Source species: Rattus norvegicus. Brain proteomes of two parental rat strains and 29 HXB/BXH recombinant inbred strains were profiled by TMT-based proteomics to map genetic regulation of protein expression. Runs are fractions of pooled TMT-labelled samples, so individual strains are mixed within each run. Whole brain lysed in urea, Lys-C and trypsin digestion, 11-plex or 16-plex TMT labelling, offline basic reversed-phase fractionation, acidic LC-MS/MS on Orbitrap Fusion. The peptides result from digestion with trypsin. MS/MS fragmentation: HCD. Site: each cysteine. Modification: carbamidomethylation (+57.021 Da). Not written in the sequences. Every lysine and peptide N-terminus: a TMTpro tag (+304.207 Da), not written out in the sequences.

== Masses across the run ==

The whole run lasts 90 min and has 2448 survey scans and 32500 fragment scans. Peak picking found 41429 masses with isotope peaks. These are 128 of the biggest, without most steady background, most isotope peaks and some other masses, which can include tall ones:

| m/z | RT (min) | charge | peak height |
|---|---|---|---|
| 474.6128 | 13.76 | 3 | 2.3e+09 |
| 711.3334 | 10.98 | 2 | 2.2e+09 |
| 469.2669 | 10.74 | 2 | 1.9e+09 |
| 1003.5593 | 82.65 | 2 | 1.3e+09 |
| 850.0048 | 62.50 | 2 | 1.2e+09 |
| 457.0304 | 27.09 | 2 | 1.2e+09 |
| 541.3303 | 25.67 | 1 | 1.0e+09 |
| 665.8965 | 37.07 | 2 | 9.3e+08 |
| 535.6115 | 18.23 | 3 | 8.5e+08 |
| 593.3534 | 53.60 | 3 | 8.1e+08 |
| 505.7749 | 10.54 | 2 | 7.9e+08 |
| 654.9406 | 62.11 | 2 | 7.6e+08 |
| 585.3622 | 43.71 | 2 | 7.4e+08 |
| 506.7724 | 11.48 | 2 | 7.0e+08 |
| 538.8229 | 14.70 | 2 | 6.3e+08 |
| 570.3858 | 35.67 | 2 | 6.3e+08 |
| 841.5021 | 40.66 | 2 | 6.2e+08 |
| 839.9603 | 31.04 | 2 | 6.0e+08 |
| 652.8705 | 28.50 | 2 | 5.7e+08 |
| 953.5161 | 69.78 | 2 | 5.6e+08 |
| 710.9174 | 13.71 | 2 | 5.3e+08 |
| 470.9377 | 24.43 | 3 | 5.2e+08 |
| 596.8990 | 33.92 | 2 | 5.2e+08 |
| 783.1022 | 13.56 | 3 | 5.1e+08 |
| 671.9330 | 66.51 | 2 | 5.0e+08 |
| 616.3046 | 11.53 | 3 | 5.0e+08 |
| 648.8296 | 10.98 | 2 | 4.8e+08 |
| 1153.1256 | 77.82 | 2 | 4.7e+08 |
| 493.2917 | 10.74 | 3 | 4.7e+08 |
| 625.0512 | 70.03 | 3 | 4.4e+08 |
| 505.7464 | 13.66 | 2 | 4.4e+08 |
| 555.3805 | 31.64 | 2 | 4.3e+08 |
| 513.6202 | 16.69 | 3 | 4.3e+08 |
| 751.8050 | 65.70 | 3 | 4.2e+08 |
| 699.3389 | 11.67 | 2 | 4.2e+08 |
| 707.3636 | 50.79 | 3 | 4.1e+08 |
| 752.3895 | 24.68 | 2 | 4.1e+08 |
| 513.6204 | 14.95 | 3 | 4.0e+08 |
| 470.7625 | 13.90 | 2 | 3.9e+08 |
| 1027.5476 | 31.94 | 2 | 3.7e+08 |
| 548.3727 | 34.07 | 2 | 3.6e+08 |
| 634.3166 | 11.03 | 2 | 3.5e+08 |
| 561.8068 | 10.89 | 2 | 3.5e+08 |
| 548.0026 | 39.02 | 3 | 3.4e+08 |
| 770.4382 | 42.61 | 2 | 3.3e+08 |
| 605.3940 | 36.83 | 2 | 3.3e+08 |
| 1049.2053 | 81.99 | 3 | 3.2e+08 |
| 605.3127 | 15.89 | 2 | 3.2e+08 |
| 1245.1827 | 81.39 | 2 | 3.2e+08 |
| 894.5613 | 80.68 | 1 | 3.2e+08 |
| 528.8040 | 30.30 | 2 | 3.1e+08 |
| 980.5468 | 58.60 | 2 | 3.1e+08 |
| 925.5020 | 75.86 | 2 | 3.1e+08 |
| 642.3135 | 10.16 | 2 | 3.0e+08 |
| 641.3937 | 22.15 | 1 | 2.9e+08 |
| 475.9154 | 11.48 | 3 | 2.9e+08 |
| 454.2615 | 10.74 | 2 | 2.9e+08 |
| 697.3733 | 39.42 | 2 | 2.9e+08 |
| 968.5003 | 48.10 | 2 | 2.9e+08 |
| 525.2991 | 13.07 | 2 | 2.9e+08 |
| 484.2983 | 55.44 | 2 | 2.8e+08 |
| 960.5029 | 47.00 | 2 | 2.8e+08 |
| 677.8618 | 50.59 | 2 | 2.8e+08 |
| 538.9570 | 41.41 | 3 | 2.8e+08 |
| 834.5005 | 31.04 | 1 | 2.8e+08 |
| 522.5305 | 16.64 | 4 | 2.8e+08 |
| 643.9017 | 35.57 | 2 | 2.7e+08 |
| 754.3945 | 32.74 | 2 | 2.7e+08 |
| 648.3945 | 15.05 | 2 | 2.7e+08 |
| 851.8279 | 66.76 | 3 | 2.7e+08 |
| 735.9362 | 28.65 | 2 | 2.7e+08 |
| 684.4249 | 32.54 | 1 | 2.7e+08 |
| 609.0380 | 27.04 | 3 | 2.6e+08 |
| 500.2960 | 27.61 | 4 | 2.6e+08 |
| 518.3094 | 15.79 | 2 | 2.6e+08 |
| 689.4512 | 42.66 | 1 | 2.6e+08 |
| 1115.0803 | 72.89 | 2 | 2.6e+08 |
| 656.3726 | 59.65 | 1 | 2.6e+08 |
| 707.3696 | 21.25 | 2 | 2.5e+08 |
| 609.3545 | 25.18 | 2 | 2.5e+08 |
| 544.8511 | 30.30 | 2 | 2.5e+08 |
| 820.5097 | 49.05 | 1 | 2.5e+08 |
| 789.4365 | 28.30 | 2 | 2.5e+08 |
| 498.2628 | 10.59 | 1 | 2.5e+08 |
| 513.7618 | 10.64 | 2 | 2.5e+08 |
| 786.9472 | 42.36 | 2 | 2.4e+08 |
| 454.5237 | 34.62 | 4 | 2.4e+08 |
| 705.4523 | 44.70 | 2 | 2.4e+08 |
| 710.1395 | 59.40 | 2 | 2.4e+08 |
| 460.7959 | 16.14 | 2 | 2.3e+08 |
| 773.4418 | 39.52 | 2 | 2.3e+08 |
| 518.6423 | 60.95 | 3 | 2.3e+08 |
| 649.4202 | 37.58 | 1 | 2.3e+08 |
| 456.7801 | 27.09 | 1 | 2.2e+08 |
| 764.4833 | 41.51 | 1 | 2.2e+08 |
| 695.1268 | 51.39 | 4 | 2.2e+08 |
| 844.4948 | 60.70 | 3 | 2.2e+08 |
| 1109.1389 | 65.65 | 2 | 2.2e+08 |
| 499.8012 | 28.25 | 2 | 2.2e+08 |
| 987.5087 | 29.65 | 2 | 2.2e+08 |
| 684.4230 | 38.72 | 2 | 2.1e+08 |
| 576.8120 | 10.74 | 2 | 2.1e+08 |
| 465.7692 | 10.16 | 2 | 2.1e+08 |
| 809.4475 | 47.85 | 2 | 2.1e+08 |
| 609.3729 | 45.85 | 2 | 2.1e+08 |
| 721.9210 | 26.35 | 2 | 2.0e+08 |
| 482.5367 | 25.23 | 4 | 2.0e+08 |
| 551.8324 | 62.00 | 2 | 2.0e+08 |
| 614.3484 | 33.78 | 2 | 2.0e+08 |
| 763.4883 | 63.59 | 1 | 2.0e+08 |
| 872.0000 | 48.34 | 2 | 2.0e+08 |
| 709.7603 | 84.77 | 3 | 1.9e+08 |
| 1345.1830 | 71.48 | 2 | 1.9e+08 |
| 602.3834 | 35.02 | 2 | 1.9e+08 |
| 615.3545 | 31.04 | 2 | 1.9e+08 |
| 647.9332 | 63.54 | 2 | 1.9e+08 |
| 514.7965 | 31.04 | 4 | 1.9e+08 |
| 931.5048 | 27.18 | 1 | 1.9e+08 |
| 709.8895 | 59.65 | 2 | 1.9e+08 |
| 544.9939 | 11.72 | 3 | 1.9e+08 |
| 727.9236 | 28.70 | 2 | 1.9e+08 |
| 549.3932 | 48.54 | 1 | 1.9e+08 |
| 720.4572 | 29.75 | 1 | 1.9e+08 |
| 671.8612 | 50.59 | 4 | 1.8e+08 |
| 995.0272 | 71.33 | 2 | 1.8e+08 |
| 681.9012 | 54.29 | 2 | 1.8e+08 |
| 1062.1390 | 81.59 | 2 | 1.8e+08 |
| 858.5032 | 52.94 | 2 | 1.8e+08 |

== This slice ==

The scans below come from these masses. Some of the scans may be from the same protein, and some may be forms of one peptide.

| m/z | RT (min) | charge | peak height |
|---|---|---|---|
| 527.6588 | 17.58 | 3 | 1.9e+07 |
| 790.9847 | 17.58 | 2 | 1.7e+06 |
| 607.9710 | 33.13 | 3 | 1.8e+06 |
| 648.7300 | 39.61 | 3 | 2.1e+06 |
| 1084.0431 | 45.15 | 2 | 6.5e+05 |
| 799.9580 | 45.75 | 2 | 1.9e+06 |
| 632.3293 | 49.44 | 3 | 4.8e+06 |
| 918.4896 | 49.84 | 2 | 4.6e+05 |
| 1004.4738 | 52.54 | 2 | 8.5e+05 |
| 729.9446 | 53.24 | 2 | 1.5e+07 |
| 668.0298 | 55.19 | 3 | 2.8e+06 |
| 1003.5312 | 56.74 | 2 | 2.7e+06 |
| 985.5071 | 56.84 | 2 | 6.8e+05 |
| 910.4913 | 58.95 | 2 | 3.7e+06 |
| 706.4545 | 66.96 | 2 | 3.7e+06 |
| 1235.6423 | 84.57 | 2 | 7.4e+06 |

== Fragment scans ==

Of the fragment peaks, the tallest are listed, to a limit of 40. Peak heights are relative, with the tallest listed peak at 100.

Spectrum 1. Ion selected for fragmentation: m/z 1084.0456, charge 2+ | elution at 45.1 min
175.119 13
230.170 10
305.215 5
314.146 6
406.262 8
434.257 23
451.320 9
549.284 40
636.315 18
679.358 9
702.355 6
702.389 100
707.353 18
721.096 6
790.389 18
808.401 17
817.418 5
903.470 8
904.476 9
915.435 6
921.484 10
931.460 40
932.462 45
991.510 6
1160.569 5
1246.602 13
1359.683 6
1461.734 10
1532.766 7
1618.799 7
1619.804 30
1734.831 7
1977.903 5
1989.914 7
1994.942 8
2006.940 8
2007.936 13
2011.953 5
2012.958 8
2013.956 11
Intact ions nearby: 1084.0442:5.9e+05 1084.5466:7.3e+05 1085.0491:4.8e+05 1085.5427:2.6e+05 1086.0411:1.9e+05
Matches:
1) EDSATISLDNDANQITR [firm]
Source protein: Similar to CG31653-PA, isoform CRA_a (Bltp3b, A6IFS5)
Annotated peaks:
m/z 175.119: y1
m/z 702.389: y6
m/z 817.418: y7
m/z 931.460: y8
m/z 1246.602: y11
m/z 1359.683: y12
m/z 1618.799: y15
m/z 434.257: b1
m/z 549.284: b2
m/z 636.315: b3
m/z 707.353: b4
m/z 808.401: b5
m/z 921.484: b6
m/z 790.389: b5-H2O
m/z 903.470: b6-H2O
m/z 406.262: a1
m/z 679.358: a4
m/z 314.146: ANQ internal
m/z 305.215: intact tag
m/z 904.476: b6-H2O+i
m/z 932.462: y8+i

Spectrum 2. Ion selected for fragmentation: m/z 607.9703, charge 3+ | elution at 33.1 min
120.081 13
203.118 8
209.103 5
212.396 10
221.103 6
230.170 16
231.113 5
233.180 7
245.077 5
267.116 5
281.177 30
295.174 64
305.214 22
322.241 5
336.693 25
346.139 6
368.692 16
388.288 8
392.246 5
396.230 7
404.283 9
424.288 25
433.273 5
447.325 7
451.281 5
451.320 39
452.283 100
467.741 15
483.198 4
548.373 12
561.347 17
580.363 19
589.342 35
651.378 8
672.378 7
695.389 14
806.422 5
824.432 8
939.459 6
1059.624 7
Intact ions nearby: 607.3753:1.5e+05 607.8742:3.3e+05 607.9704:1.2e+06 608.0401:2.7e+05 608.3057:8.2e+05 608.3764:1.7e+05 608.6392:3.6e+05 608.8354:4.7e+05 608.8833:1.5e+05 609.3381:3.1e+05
Matches:
1) FHM[Oxidation]FDEDEK [firm]
Source protein: Glycerol-3-phosphate dehydrogenase, mitochondrial (Gpd2, P35571)
Annotated peaks:
m/z 451.320: y1
m/z 580.363: y2
m/z 695.389: y3
m/z 824.432: y4
m/z 939.459: y5
m/z 452.283: b1
m/z 589.342: b2
m/z 295.174: b2(2+)
m/z 368.692: b3(2+)
m/z 806.422: y4-H2O
m/z 672.378: b3-CH4SO
m/z 424.288: a1
m/z 561.347: a2
m/z 245.077: DE internal
m/z 120.081: Imm-F
m/z 305.214: intact tag

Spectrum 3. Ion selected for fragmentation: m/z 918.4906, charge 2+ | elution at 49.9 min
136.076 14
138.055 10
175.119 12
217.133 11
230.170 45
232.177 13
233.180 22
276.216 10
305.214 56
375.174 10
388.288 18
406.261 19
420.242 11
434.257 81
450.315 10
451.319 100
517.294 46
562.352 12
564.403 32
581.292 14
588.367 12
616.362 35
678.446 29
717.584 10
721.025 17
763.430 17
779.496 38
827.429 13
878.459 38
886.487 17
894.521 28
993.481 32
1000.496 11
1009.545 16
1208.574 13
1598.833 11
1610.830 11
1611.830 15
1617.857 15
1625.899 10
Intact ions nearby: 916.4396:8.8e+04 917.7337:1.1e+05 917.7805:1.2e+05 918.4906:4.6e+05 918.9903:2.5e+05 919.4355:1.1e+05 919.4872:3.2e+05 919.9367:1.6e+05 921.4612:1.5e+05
Matches:
1) EM[Oxidation]VFDDTNLK [firm]
Source protein: Tyrosine-protein phosphatase non-receptor type 1 (Ptpn1, P20417)
Annotated peaks:
m/z 451.319: y1
m/z 564.403: y2
m/z 678.446: y3
m/z 779.496: y4
m/z 894.521: y5
m/z 1009.545: y6
m/z 434.257: b1
m/z 581.292: b2
m/z 827.429: b4
m/z 517.294: b2-CH4SO
m/z 616.362: b3-CH4SO
m/z 763.430: b4-CH4SO
m/z 878.459: b5-CH4SO
m/z 993.481: b6-CH4SO
m/z 1208.574: b8-CH4SO
m/z 406.261: a1
m/z 886.487: precursor-CH4SO(2+)
m/z 305.214: intact tag

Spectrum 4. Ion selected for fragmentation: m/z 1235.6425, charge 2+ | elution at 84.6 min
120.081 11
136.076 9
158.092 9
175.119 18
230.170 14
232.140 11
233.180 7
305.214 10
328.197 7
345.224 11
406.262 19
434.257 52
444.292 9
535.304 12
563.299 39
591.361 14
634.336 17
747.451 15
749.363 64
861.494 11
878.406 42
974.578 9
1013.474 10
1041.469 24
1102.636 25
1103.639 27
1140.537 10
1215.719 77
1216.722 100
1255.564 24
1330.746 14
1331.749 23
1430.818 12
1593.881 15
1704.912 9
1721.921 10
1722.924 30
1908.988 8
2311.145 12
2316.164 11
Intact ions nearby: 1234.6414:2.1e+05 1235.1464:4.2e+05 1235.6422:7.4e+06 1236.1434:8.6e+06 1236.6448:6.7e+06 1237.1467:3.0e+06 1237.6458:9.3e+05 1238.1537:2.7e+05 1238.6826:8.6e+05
Matches:
1) EEADEYVDIGALNGVFVLGR [firm]
Source protein: ATP-citrate synthase (Acly, P16638)
Annotated peaks:
m/z 175.119: y1
m/z 232.140: y2
m/z 345.224: y3
m/z 444.292: y4
m/z 591.361: y5
m/z 747.451: y7
m/z 861.494: y8
m/z 974.578: y9
m/z 1102.636: y11
m/z 1215.719: y12
m/z 1330.746: y13
m/z 1721.921: y16
m/z 434.257: b1
m/z 563.299: b2
m/z 634.336: b3
m/z 749.363: b4
m/z 878.406: b5
m/z 1041.469: b6
m/z 1140.537: b7
m/z 1255.564: b8
m/z 158.092: y1-NH3
m/z 328.197: y3-NH3
m/z 406.262: a1
m/z 535.304: a2
m/z 1013.474: a6
m/z 120.081: Imm-F
m/z 136.076: Imm-Y
m/z 305.214: intact tag
m/z 1103.639: y11+i
m/z 1216.722: y12+i
m/z 1331.749: y13+i

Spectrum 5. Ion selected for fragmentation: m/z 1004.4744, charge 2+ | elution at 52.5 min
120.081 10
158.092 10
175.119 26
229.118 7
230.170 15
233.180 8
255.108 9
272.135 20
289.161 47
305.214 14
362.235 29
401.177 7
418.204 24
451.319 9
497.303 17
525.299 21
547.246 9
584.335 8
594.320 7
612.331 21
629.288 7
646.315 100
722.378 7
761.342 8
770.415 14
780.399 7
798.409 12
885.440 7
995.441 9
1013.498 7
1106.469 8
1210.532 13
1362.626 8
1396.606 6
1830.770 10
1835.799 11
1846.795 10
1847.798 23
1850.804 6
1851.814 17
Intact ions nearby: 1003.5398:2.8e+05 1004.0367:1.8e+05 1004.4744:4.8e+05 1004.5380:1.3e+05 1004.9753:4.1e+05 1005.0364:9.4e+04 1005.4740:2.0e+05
Matches:
1) GYSWSQFSDVEENR [firm]
Source protein: Bcl-2-like protein 1 (Bcl2l1, P53563)
Annotated peaks:
m/z 175.119: y1
m/z 289.161: y2
m/z 418.204: y3
m/z 547.246: y4
m/z 646.315: y5
m/z 761.342: y6
m/z 995.441: y8
m/z 1210.532: y10
m/z 1396.606: y11
m/z 362.235: b1
m/z 525.299: b2
m/z 612.331: b3
m/z 798.409: b4
m/z 885.440: b5
m/z 1013.498: b6
m/z 1362.626: b9
m/z 158.092: y1-NH3
m/z 272.135: y2-NH3
m/z 401.177: y3-NH3
m/z 629.288: y5-NH3
m/z 1106.469: y9-NH3
m/z 594.320: b3-H2O
m/z 780.399: b4-H2O
m/z 497.303: a2
m/z 584.335: a3
m/z 770.415: a4
m/z 229.118: VE internal
m/z 120.081: Imm-F
m/z 305.214: intact tag

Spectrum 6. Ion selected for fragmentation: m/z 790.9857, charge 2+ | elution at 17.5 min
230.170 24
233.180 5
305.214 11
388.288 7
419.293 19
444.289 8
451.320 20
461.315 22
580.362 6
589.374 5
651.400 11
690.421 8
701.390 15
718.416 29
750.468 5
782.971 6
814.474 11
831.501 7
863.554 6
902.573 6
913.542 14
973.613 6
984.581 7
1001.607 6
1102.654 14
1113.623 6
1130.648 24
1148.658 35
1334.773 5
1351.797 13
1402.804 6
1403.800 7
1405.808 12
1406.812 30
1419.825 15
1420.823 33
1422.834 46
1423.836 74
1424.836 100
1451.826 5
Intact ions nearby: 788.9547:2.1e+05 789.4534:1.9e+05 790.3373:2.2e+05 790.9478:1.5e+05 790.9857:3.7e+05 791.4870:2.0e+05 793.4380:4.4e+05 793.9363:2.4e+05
Matches:
1) RQEIVAEK [firm]
Source protein: Coronin (Coro1c, A6J220)
Annotated peaks:
m/z 451.320: y1
m/z 580.362: y2
m/z 651.400: y3
m/z 750.468: y4
m/z 863.554: y5
m/z 461.315: b1
m/z 589.374: b2
m/z 718.416: b3
m/z 831.501: b4
m/z 1001.607: b6
m/z 1130.648: b7
m/z 701.390: b3-NH3
m/z 814.474: b4-NH3
m/z 913.542: b5-NH3
m/z 984.581: b6-NH3
m/z 1113.623: b7-NH3
m/z 690.421: a3
m/z 973.613: a6
m/z 1102.654: a7
m/z 305.214: intact tag

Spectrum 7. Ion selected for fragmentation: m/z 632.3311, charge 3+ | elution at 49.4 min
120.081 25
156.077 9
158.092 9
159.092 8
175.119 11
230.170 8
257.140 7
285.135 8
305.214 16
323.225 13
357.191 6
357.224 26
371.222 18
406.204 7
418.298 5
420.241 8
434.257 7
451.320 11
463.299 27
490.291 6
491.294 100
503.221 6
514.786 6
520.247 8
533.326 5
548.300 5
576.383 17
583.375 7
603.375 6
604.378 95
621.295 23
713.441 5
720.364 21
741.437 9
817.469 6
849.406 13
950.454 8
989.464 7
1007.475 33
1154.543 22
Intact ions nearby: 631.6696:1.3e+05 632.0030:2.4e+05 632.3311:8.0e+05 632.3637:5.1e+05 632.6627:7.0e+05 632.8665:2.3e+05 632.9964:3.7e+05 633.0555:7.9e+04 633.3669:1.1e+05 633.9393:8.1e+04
Matches:
1) WIHFGTEVTNSSGR [firm]
Source protein: Membrane-associated phosphatidylinositol transfer protein 1 (Pitpnm1, Q5U2N3)
Annotated peaks:
m/z 175.119: y1
m/z 406.204: y4
m/z 520.247: y5
m/z 621.295: y6
m/z 720.364: y7
m/z 849.406: y8
m/z 950.454: y9
m/z 1007.475: y10
m/z 1154.543: y11
m/z 491.294: b1
m/z 604.378: b2
m/z 741.437: b3
m/z 371.222: b3(2+)
m/z 158.092: y1-NH3
m/z 503.221: y5-NH3
m/z 989.464: y10-H2O
m/z 514.786: b6-H2O(2+)
m/z 463.299: a1
m/z 576.383: a2
m/z 713.441: a3
m/z 257.140: HF-CO internal
m/z 285.135: HF internal
m/z 120.081: Imm-F
m/z 159.092: Imm-W
m/z 305.214: intact tag

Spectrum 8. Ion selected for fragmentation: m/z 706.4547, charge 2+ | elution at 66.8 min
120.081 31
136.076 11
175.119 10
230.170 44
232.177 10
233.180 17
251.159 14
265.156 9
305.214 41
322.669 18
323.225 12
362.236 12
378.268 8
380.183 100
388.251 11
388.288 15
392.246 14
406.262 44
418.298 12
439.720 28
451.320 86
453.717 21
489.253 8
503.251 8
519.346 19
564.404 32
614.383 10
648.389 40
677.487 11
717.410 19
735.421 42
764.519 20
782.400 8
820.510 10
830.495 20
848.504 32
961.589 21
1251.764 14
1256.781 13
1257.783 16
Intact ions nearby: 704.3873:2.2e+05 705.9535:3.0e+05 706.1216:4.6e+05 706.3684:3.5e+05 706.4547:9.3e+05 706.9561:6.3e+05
Matches:
1) TLESLLK [firm]
Source protein: Sphingomyelin phosphodiesterase (Smpd1, Q5XIA6)
Annotated peaks:
m/z 451.320: y1
m/z 564.404: y2
m/z 677.487: y3
m/z 764.519: y4
m/z 406.262: b1
m/z 519.346: b2
m/z 648.389: b3
m/z 735.421: b4
m/z 848.504: b5
m/z 961.589: b6
m/z 717.410: b4-H2O
m/z 830.495: b5-H2O
m/z 378.268: a1
m/z 820.510: a5
m/z 305.214: intact tag

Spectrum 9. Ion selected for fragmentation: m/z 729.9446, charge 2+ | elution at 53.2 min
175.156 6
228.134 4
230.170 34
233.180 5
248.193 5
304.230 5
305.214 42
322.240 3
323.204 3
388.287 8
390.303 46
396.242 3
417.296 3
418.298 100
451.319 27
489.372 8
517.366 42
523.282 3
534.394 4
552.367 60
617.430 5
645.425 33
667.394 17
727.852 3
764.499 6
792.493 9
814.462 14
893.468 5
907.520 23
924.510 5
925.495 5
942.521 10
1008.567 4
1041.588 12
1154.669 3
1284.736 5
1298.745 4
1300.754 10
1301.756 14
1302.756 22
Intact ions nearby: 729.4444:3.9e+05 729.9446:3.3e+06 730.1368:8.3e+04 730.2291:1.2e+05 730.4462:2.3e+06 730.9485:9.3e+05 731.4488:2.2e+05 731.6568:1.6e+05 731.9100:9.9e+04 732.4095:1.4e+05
Matches:
1) LVQFDTK [firm]
Source protein: Mitochondrial amidoxime reducing component 2 (Mtarc2, O88994)
Annotated peaks:
m/z 451.319: y1
m/z 552.367: y2
m/z 667.394: y3
m/z 814.462: y4
m/z 942.521: y5
m/z 1041.588: y6
m/z 418.298: b1
m/z 517.366: b2
m/z 645.425: b3
m/z 792.493: b4
m/z 907.520: b5
m/z 1008.567: b6
m/z 924.510: y5-H2O
m/z 925.495: y5-NH3
m/z 390.303: a1
m/z 489.372: a2
m/z 617.430: a3
m/z 764.499: a4
m/z 228.134: VQ internal
m/z 305.214: intact tag

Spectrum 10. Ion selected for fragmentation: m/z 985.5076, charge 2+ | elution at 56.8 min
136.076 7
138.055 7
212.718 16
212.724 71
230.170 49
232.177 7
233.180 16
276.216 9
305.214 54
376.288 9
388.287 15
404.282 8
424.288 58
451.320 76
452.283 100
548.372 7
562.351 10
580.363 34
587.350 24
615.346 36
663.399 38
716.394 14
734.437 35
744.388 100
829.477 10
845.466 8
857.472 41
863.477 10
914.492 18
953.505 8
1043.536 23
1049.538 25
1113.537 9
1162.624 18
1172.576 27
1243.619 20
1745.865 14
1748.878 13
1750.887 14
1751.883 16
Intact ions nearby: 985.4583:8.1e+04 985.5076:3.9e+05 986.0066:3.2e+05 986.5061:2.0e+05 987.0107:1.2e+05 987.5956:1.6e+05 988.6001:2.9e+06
Matches:
1) FYELGEEAM[Oxidation]EK [firm]
Source protein: Potassium voltage-gated channel subfamily A member 1 (Kcna1, P10499)
Annotated peaks:
m/z 451.320: y1
m/z 580.363: y2
m/z 1113.537: y7
m/z 452.283: b1
m/z 615.346: b2
m/z 744.388: b3
m/z 857.472: b4
m/z 914.492: b5
m/z 1043.536: b6
m/z 1172.576: b7
m/z 1243.619: b8
m/z 562.351: y2-H2O
m/z 663.399: y3-CH4SO
m/z 734.437: y4-CH4SO
m/z 863.477: y5-CH4SO
m/z 1049.538: y7-CH4SO
m/z 1162.624: y8-CH4SO
m/z 424.288: a1
m/z 587.350: a2
m/z 716.394: a3
m/z 829.477: a4
m/z 953.505: precursor-CH4SO(2+)
m/z 136.076: Imm-Y
m/z 305.214: intact tag

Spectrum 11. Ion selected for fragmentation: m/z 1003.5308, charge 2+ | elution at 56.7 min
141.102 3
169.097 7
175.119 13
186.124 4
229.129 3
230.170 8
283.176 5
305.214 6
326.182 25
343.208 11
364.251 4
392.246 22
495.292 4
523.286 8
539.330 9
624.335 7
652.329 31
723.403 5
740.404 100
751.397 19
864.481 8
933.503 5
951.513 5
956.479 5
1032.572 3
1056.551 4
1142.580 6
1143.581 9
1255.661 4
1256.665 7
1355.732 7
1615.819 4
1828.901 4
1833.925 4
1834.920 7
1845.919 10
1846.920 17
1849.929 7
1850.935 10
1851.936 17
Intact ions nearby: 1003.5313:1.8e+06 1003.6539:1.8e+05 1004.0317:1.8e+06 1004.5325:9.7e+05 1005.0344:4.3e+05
Matches:
1) SMEVLSVTDGGSPVPAR [firm]
Source protein: Serine/threonine-protein kinase BRSK2 (Brsk2, D3ZML2)
Annotated peaks:
m/z 175.119: y1
m/z 343.208: y3
m/z 539.330: y5
m/z 740.404: y8
m/z 956.479: y10
m/z 1142.580: y12
m/z 1255.661: y13
m/z 392.246: b1
m/z 523.286: b2
m/z 652.329: b3
m/z 751.397: b4
m/z 864.481: b5
m/z 951.513: b6
m/z 229.129: y2-NH3
m/z 326.182: y3-NH3
m/z 933.503: b6-H2O
m/z 1032.572: b7-H2O
m/z 364.251: a1
m/z 495.292: a2
m/z 624.335: a3
m/z 723.403: a4
m/z 141.102: PA-CO internal
m/z 169.097: PA internal
m/z 305.214: intact tag

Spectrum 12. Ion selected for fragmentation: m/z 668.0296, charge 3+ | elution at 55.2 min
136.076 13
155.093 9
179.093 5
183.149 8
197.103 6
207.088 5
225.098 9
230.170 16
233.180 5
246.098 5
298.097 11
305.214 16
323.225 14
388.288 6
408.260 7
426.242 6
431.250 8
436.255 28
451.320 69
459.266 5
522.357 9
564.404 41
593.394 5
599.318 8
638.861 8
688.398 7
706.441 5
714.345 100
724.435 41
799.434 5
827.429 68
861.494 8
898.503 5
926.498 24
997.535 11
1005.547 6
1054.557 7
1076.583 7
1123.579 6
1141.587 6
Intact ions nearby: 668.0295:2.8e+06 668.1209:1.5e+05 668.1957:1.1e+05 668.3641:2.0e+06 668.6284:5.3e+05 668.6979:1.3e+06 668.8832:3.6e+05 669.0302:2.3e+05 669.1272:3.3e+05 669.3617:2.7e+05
Matches:
1) MYDLVAGSHCLK [firm]
Source protein: Glycerol-3-phosphate dehydrogenase, mitochondrial (Gpd2, P35571)
Annotated peaks:
m/z 451.320: y1
m/z 564.404: y2
m/z 724.435: y3
m/z 861.494: y4
m/z 431.250: y4(2+)
m/z 1005.547: y6
m/z 1076.583: y7
m/z 436.255: b1
m/z 599.318: b2
m/z 714.345: b3
m/z 827.429: b4
m/z 926.498: b5
m/z 997.535: b6
m/z 1054.557: b7
m/z 1141.587: b8
m/z 1123.579: b8-H2O
m/z 408.260: a1
m/z 799.434: a4
m/z 898.503: a5
m/z 197.103: SH-CO internal
m/z 207.088: SH-H2O internal
m/z 225.098: SH internal
m/z 298.097: HC internal
m/z 136.076: Imm-Y
m/z 305.214: intact tag

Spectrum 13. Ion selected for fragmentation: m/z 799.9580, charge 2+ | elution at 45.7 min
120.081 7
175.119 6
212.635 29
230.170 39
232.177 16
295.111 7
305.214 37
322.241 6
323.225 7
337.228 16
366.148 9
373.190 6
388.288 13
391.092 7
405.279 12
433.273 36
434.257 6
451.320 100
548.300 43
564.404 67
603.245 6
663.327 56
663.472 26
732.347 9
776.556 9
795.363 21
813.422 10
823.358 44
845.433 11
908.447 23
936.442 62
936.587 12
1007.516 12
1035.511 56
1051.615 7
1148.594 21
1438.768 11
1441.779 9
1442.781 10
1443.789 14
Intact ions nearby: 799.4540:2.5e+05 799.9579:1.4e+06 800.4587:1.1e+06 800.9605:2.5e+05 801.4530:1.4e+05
Matches:
1) QDDCLVLK [firm]
Source protein: Formin-like 1 (Fmnl1, A0A8I5ZYX6)
Annotated peaks:
m/z 451.320: y1
m/z 564.404: y2
m/z 663.472: y3
m/z 776.556: y4
m/z 936.587: y5
m/z 1051.615: y6
m/z 433.273: b1
m/z 548.300: b2
m/z 663.327: b3
m/z 823.358: b4
m/z 936.442: b5
m/z 1035.511: b6
m/z 1148.594: b7
m/z 405.279: a1
m/z 795.363: a4
m/z 908.447: a5
m/z 1007.516: a6
m/z 373.190: CLV internal
m/z 391.092: DDC internal
m/z 305.214: intact tag

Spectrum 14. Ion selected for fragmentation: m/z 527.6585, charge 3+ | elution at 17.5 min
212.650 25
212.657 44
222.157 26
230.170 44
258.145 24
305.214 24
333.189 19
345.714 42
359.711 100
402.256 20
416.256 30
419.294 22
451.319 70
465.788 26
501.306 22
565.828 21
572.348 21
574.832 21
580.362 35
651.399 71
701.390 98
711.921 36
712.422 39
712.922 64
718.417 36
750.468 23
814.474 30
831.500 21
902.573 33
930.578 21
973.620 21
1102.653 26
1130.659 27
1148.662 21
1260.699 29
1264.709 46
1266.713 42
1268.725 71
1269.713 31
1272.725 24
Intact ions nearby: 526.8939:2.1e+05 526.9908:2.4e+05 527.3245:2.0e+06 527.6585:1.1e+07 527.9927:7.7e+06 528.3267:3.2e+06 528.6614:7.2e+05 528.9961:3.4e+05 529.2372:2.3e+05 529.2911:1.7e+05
The same neutral mass as scan 6, in a different charge state and at about the same time. Recurring here: that scan's b3, b4, b7, y1, y2, y3 and y4.
Matches:
1) RQEIVAEK [firm]
Source protein: Coronin (Coro1c, A6J220)
Annotated peaks:
m/z 451.319: y1
m/z 580.362: y2
m/z 651.399: y3
m/z 750.468: y4
m/z 718.417: b3
m/z 359.711: b3(2+)
m/z 831.500: b4
m/z 416.256: b4(2+)
m/z 930.578: b5
m/z 465.788: b5(2+)
m/z 501.306: b6(2+)
m/z 1130.659: b7
m/z 565.828: b7(2+)
m/z 572.348: b2-NH3
m/z 701.390: b3-NH3
m/z 814.474: b4-NH3
m/z 902.573: a5
m/z 1102.653: a7
m/z 305.214: intact tag

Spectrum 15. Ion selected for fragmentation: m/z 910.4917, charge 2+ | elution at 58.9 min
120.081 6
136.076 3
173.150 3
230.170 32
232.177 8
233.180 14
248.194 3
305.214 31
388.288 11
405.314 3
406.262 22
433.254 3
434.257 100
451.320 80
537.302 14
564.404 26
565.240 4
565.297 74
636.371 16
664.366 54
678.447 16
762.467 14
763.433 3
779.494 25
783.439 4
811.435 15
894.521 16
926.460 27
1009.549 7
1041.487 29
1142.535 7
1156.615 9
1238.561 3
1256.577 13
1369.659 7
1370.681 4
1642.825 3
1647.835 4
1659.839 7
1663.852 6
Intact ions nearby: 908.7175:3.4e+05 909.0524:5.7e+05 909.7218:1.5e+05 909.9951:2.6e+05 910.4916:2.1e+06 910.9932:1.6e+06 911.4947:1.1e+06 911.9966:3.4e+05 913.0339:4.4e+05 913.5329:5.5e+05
Compared with scan 3, the neutral mass is about 16.00 Da lighter. The peaks in common include that scan's b1, y1, y2, y3, y4, y5 and y6. Moved by the same mass: that scan's b2 to 565.297, b4 to 811.435.
Matches:
1) EMVFDDTNLK [firm]
Source protein: Tyrosine-protein phosphatase non-receptor type 1 (Ptpn1, P20417)
Annotated peaks:
m/z 451.320: y1
m/z 564.404: y2
m/z 678.447: y3
m/z 779.494: y4
m/z 894.521: y5
m/z 1009.549: y6
m/z 1156.615: y7
m/z 434.257: b1
m/z 565.297: b2
m/z 664.366: b3
m/z 811.435: b4
m/z 926.460: b5
m/z 1041.487: b6
m/z 1142.535: b7
m/z 1256.577: b8
m/z 1369.659: b9
m/z 762.467: y4-NH3
m/z 1238.561: b8-H2O
m/z 406.262: a1
m/z 537.302: a2
m/z 636.371: a3
m/z 783.439: a4
m/z 120.081: Imm-F
m/z 305.214: intact tag

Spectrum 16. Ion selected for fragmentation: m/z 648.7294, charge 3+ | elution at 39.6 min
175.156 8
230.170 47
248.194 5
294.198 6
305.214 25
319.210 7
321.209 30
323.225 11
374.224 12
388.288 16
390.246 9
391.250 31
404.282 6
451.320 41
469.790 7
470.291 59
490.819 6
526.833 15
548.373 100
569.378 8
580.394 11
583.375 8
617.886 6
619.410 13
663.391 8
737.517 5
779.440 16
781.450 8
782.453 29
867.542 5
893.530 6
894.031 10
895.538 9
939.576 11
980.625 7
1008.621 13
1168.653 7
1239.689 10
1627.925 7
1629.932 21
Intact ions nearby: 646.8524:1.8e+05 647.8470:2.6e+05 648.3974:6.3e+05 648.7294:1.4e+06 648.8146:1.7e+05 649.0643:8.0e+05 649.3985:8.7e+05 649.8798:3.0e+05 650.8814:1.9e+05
Matches:
1) KSDLICAPK [firm]
Source protein: Coronin (Coro1c, A6J220)
Annotated peaks:
m/z 451.320: y1
m/z 548.373: y2
m/z 619.410: y3
m/z 779.440: y4
m/z 737.517: b1
m/z 939.576: b3
m/z 470.291: b3(2+)
m/z 526.833: b4(2+)
m/z 583.375: b5(2+)
m/z 663.391: b6(2+)
m/z 305.214: intact tag

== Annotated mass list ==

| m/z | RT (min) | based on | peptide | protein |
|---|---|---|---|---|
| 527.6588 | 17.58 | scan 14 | RQEIVAEK | Coro1c |
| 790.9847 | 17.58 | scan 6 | RQEIVAEK | Coro1c |
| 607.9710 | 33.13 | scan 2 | FHM[Oxidation]FDEDEK | Gpd2 |
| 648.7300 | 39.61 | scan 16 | KSDLICAPK | Coro1c |
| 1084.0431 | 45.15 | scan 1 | EDSATISLDNDANQITR | Bltp3b |
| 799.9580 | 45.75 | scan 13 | QDDCLVLK | Fmnl1 |
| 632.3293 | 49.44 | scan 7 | WIHFGTEVTNSSGR | Pitpnm1 |
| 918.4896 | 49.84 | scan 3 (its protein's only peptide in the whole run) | EM[Oxidation]VFDDTNLK | Ptpn1 (rests on one peptide) |
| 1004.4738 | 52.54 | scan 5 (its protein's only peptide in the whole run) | GYSWSQFSDVEENR | Bcl2l1 (rests on one peptide) |
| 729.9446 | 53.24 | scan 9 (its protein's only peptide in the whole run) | LVQFDTK | Mtarc2 (rests on one peptide) |
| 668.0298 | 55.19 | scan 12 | MYDLVAGSHCLK | Gpd2 |
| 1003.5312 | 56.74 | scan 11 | SMEVLSVTDGGSPVPAR | Brsk2 |
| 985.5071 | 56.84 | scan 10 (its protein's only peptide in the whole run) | FYELGEEAM[Oxidation]EK | Kcna1 (rests on one peptide) |
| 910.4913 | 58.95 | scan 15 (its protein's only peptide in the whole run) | EMVFDDTNLK | Ptpn1 (rests on one peptide) |
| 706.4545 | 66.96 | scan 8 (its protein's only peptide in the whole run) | TLESLLK | Smpd1 (rests on one peptide) |
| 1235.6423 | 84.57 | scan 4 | EEADEYVDIGALNGVFVLGR | Acly |

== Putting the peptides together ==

- Scans 2 and 12: 2 peptides of Glycerol-3-phosphate dehydrogenase, mitochondrial (Gpd2, P35571). These scans cover residues 179-190 and 632-640 of its 727 residues.
- Scans 6, 14 and 16: 2 peptides of Coronin (Coro1c, A6J220). These scans cover residues 205-212 and 419-427 of its 474 residues.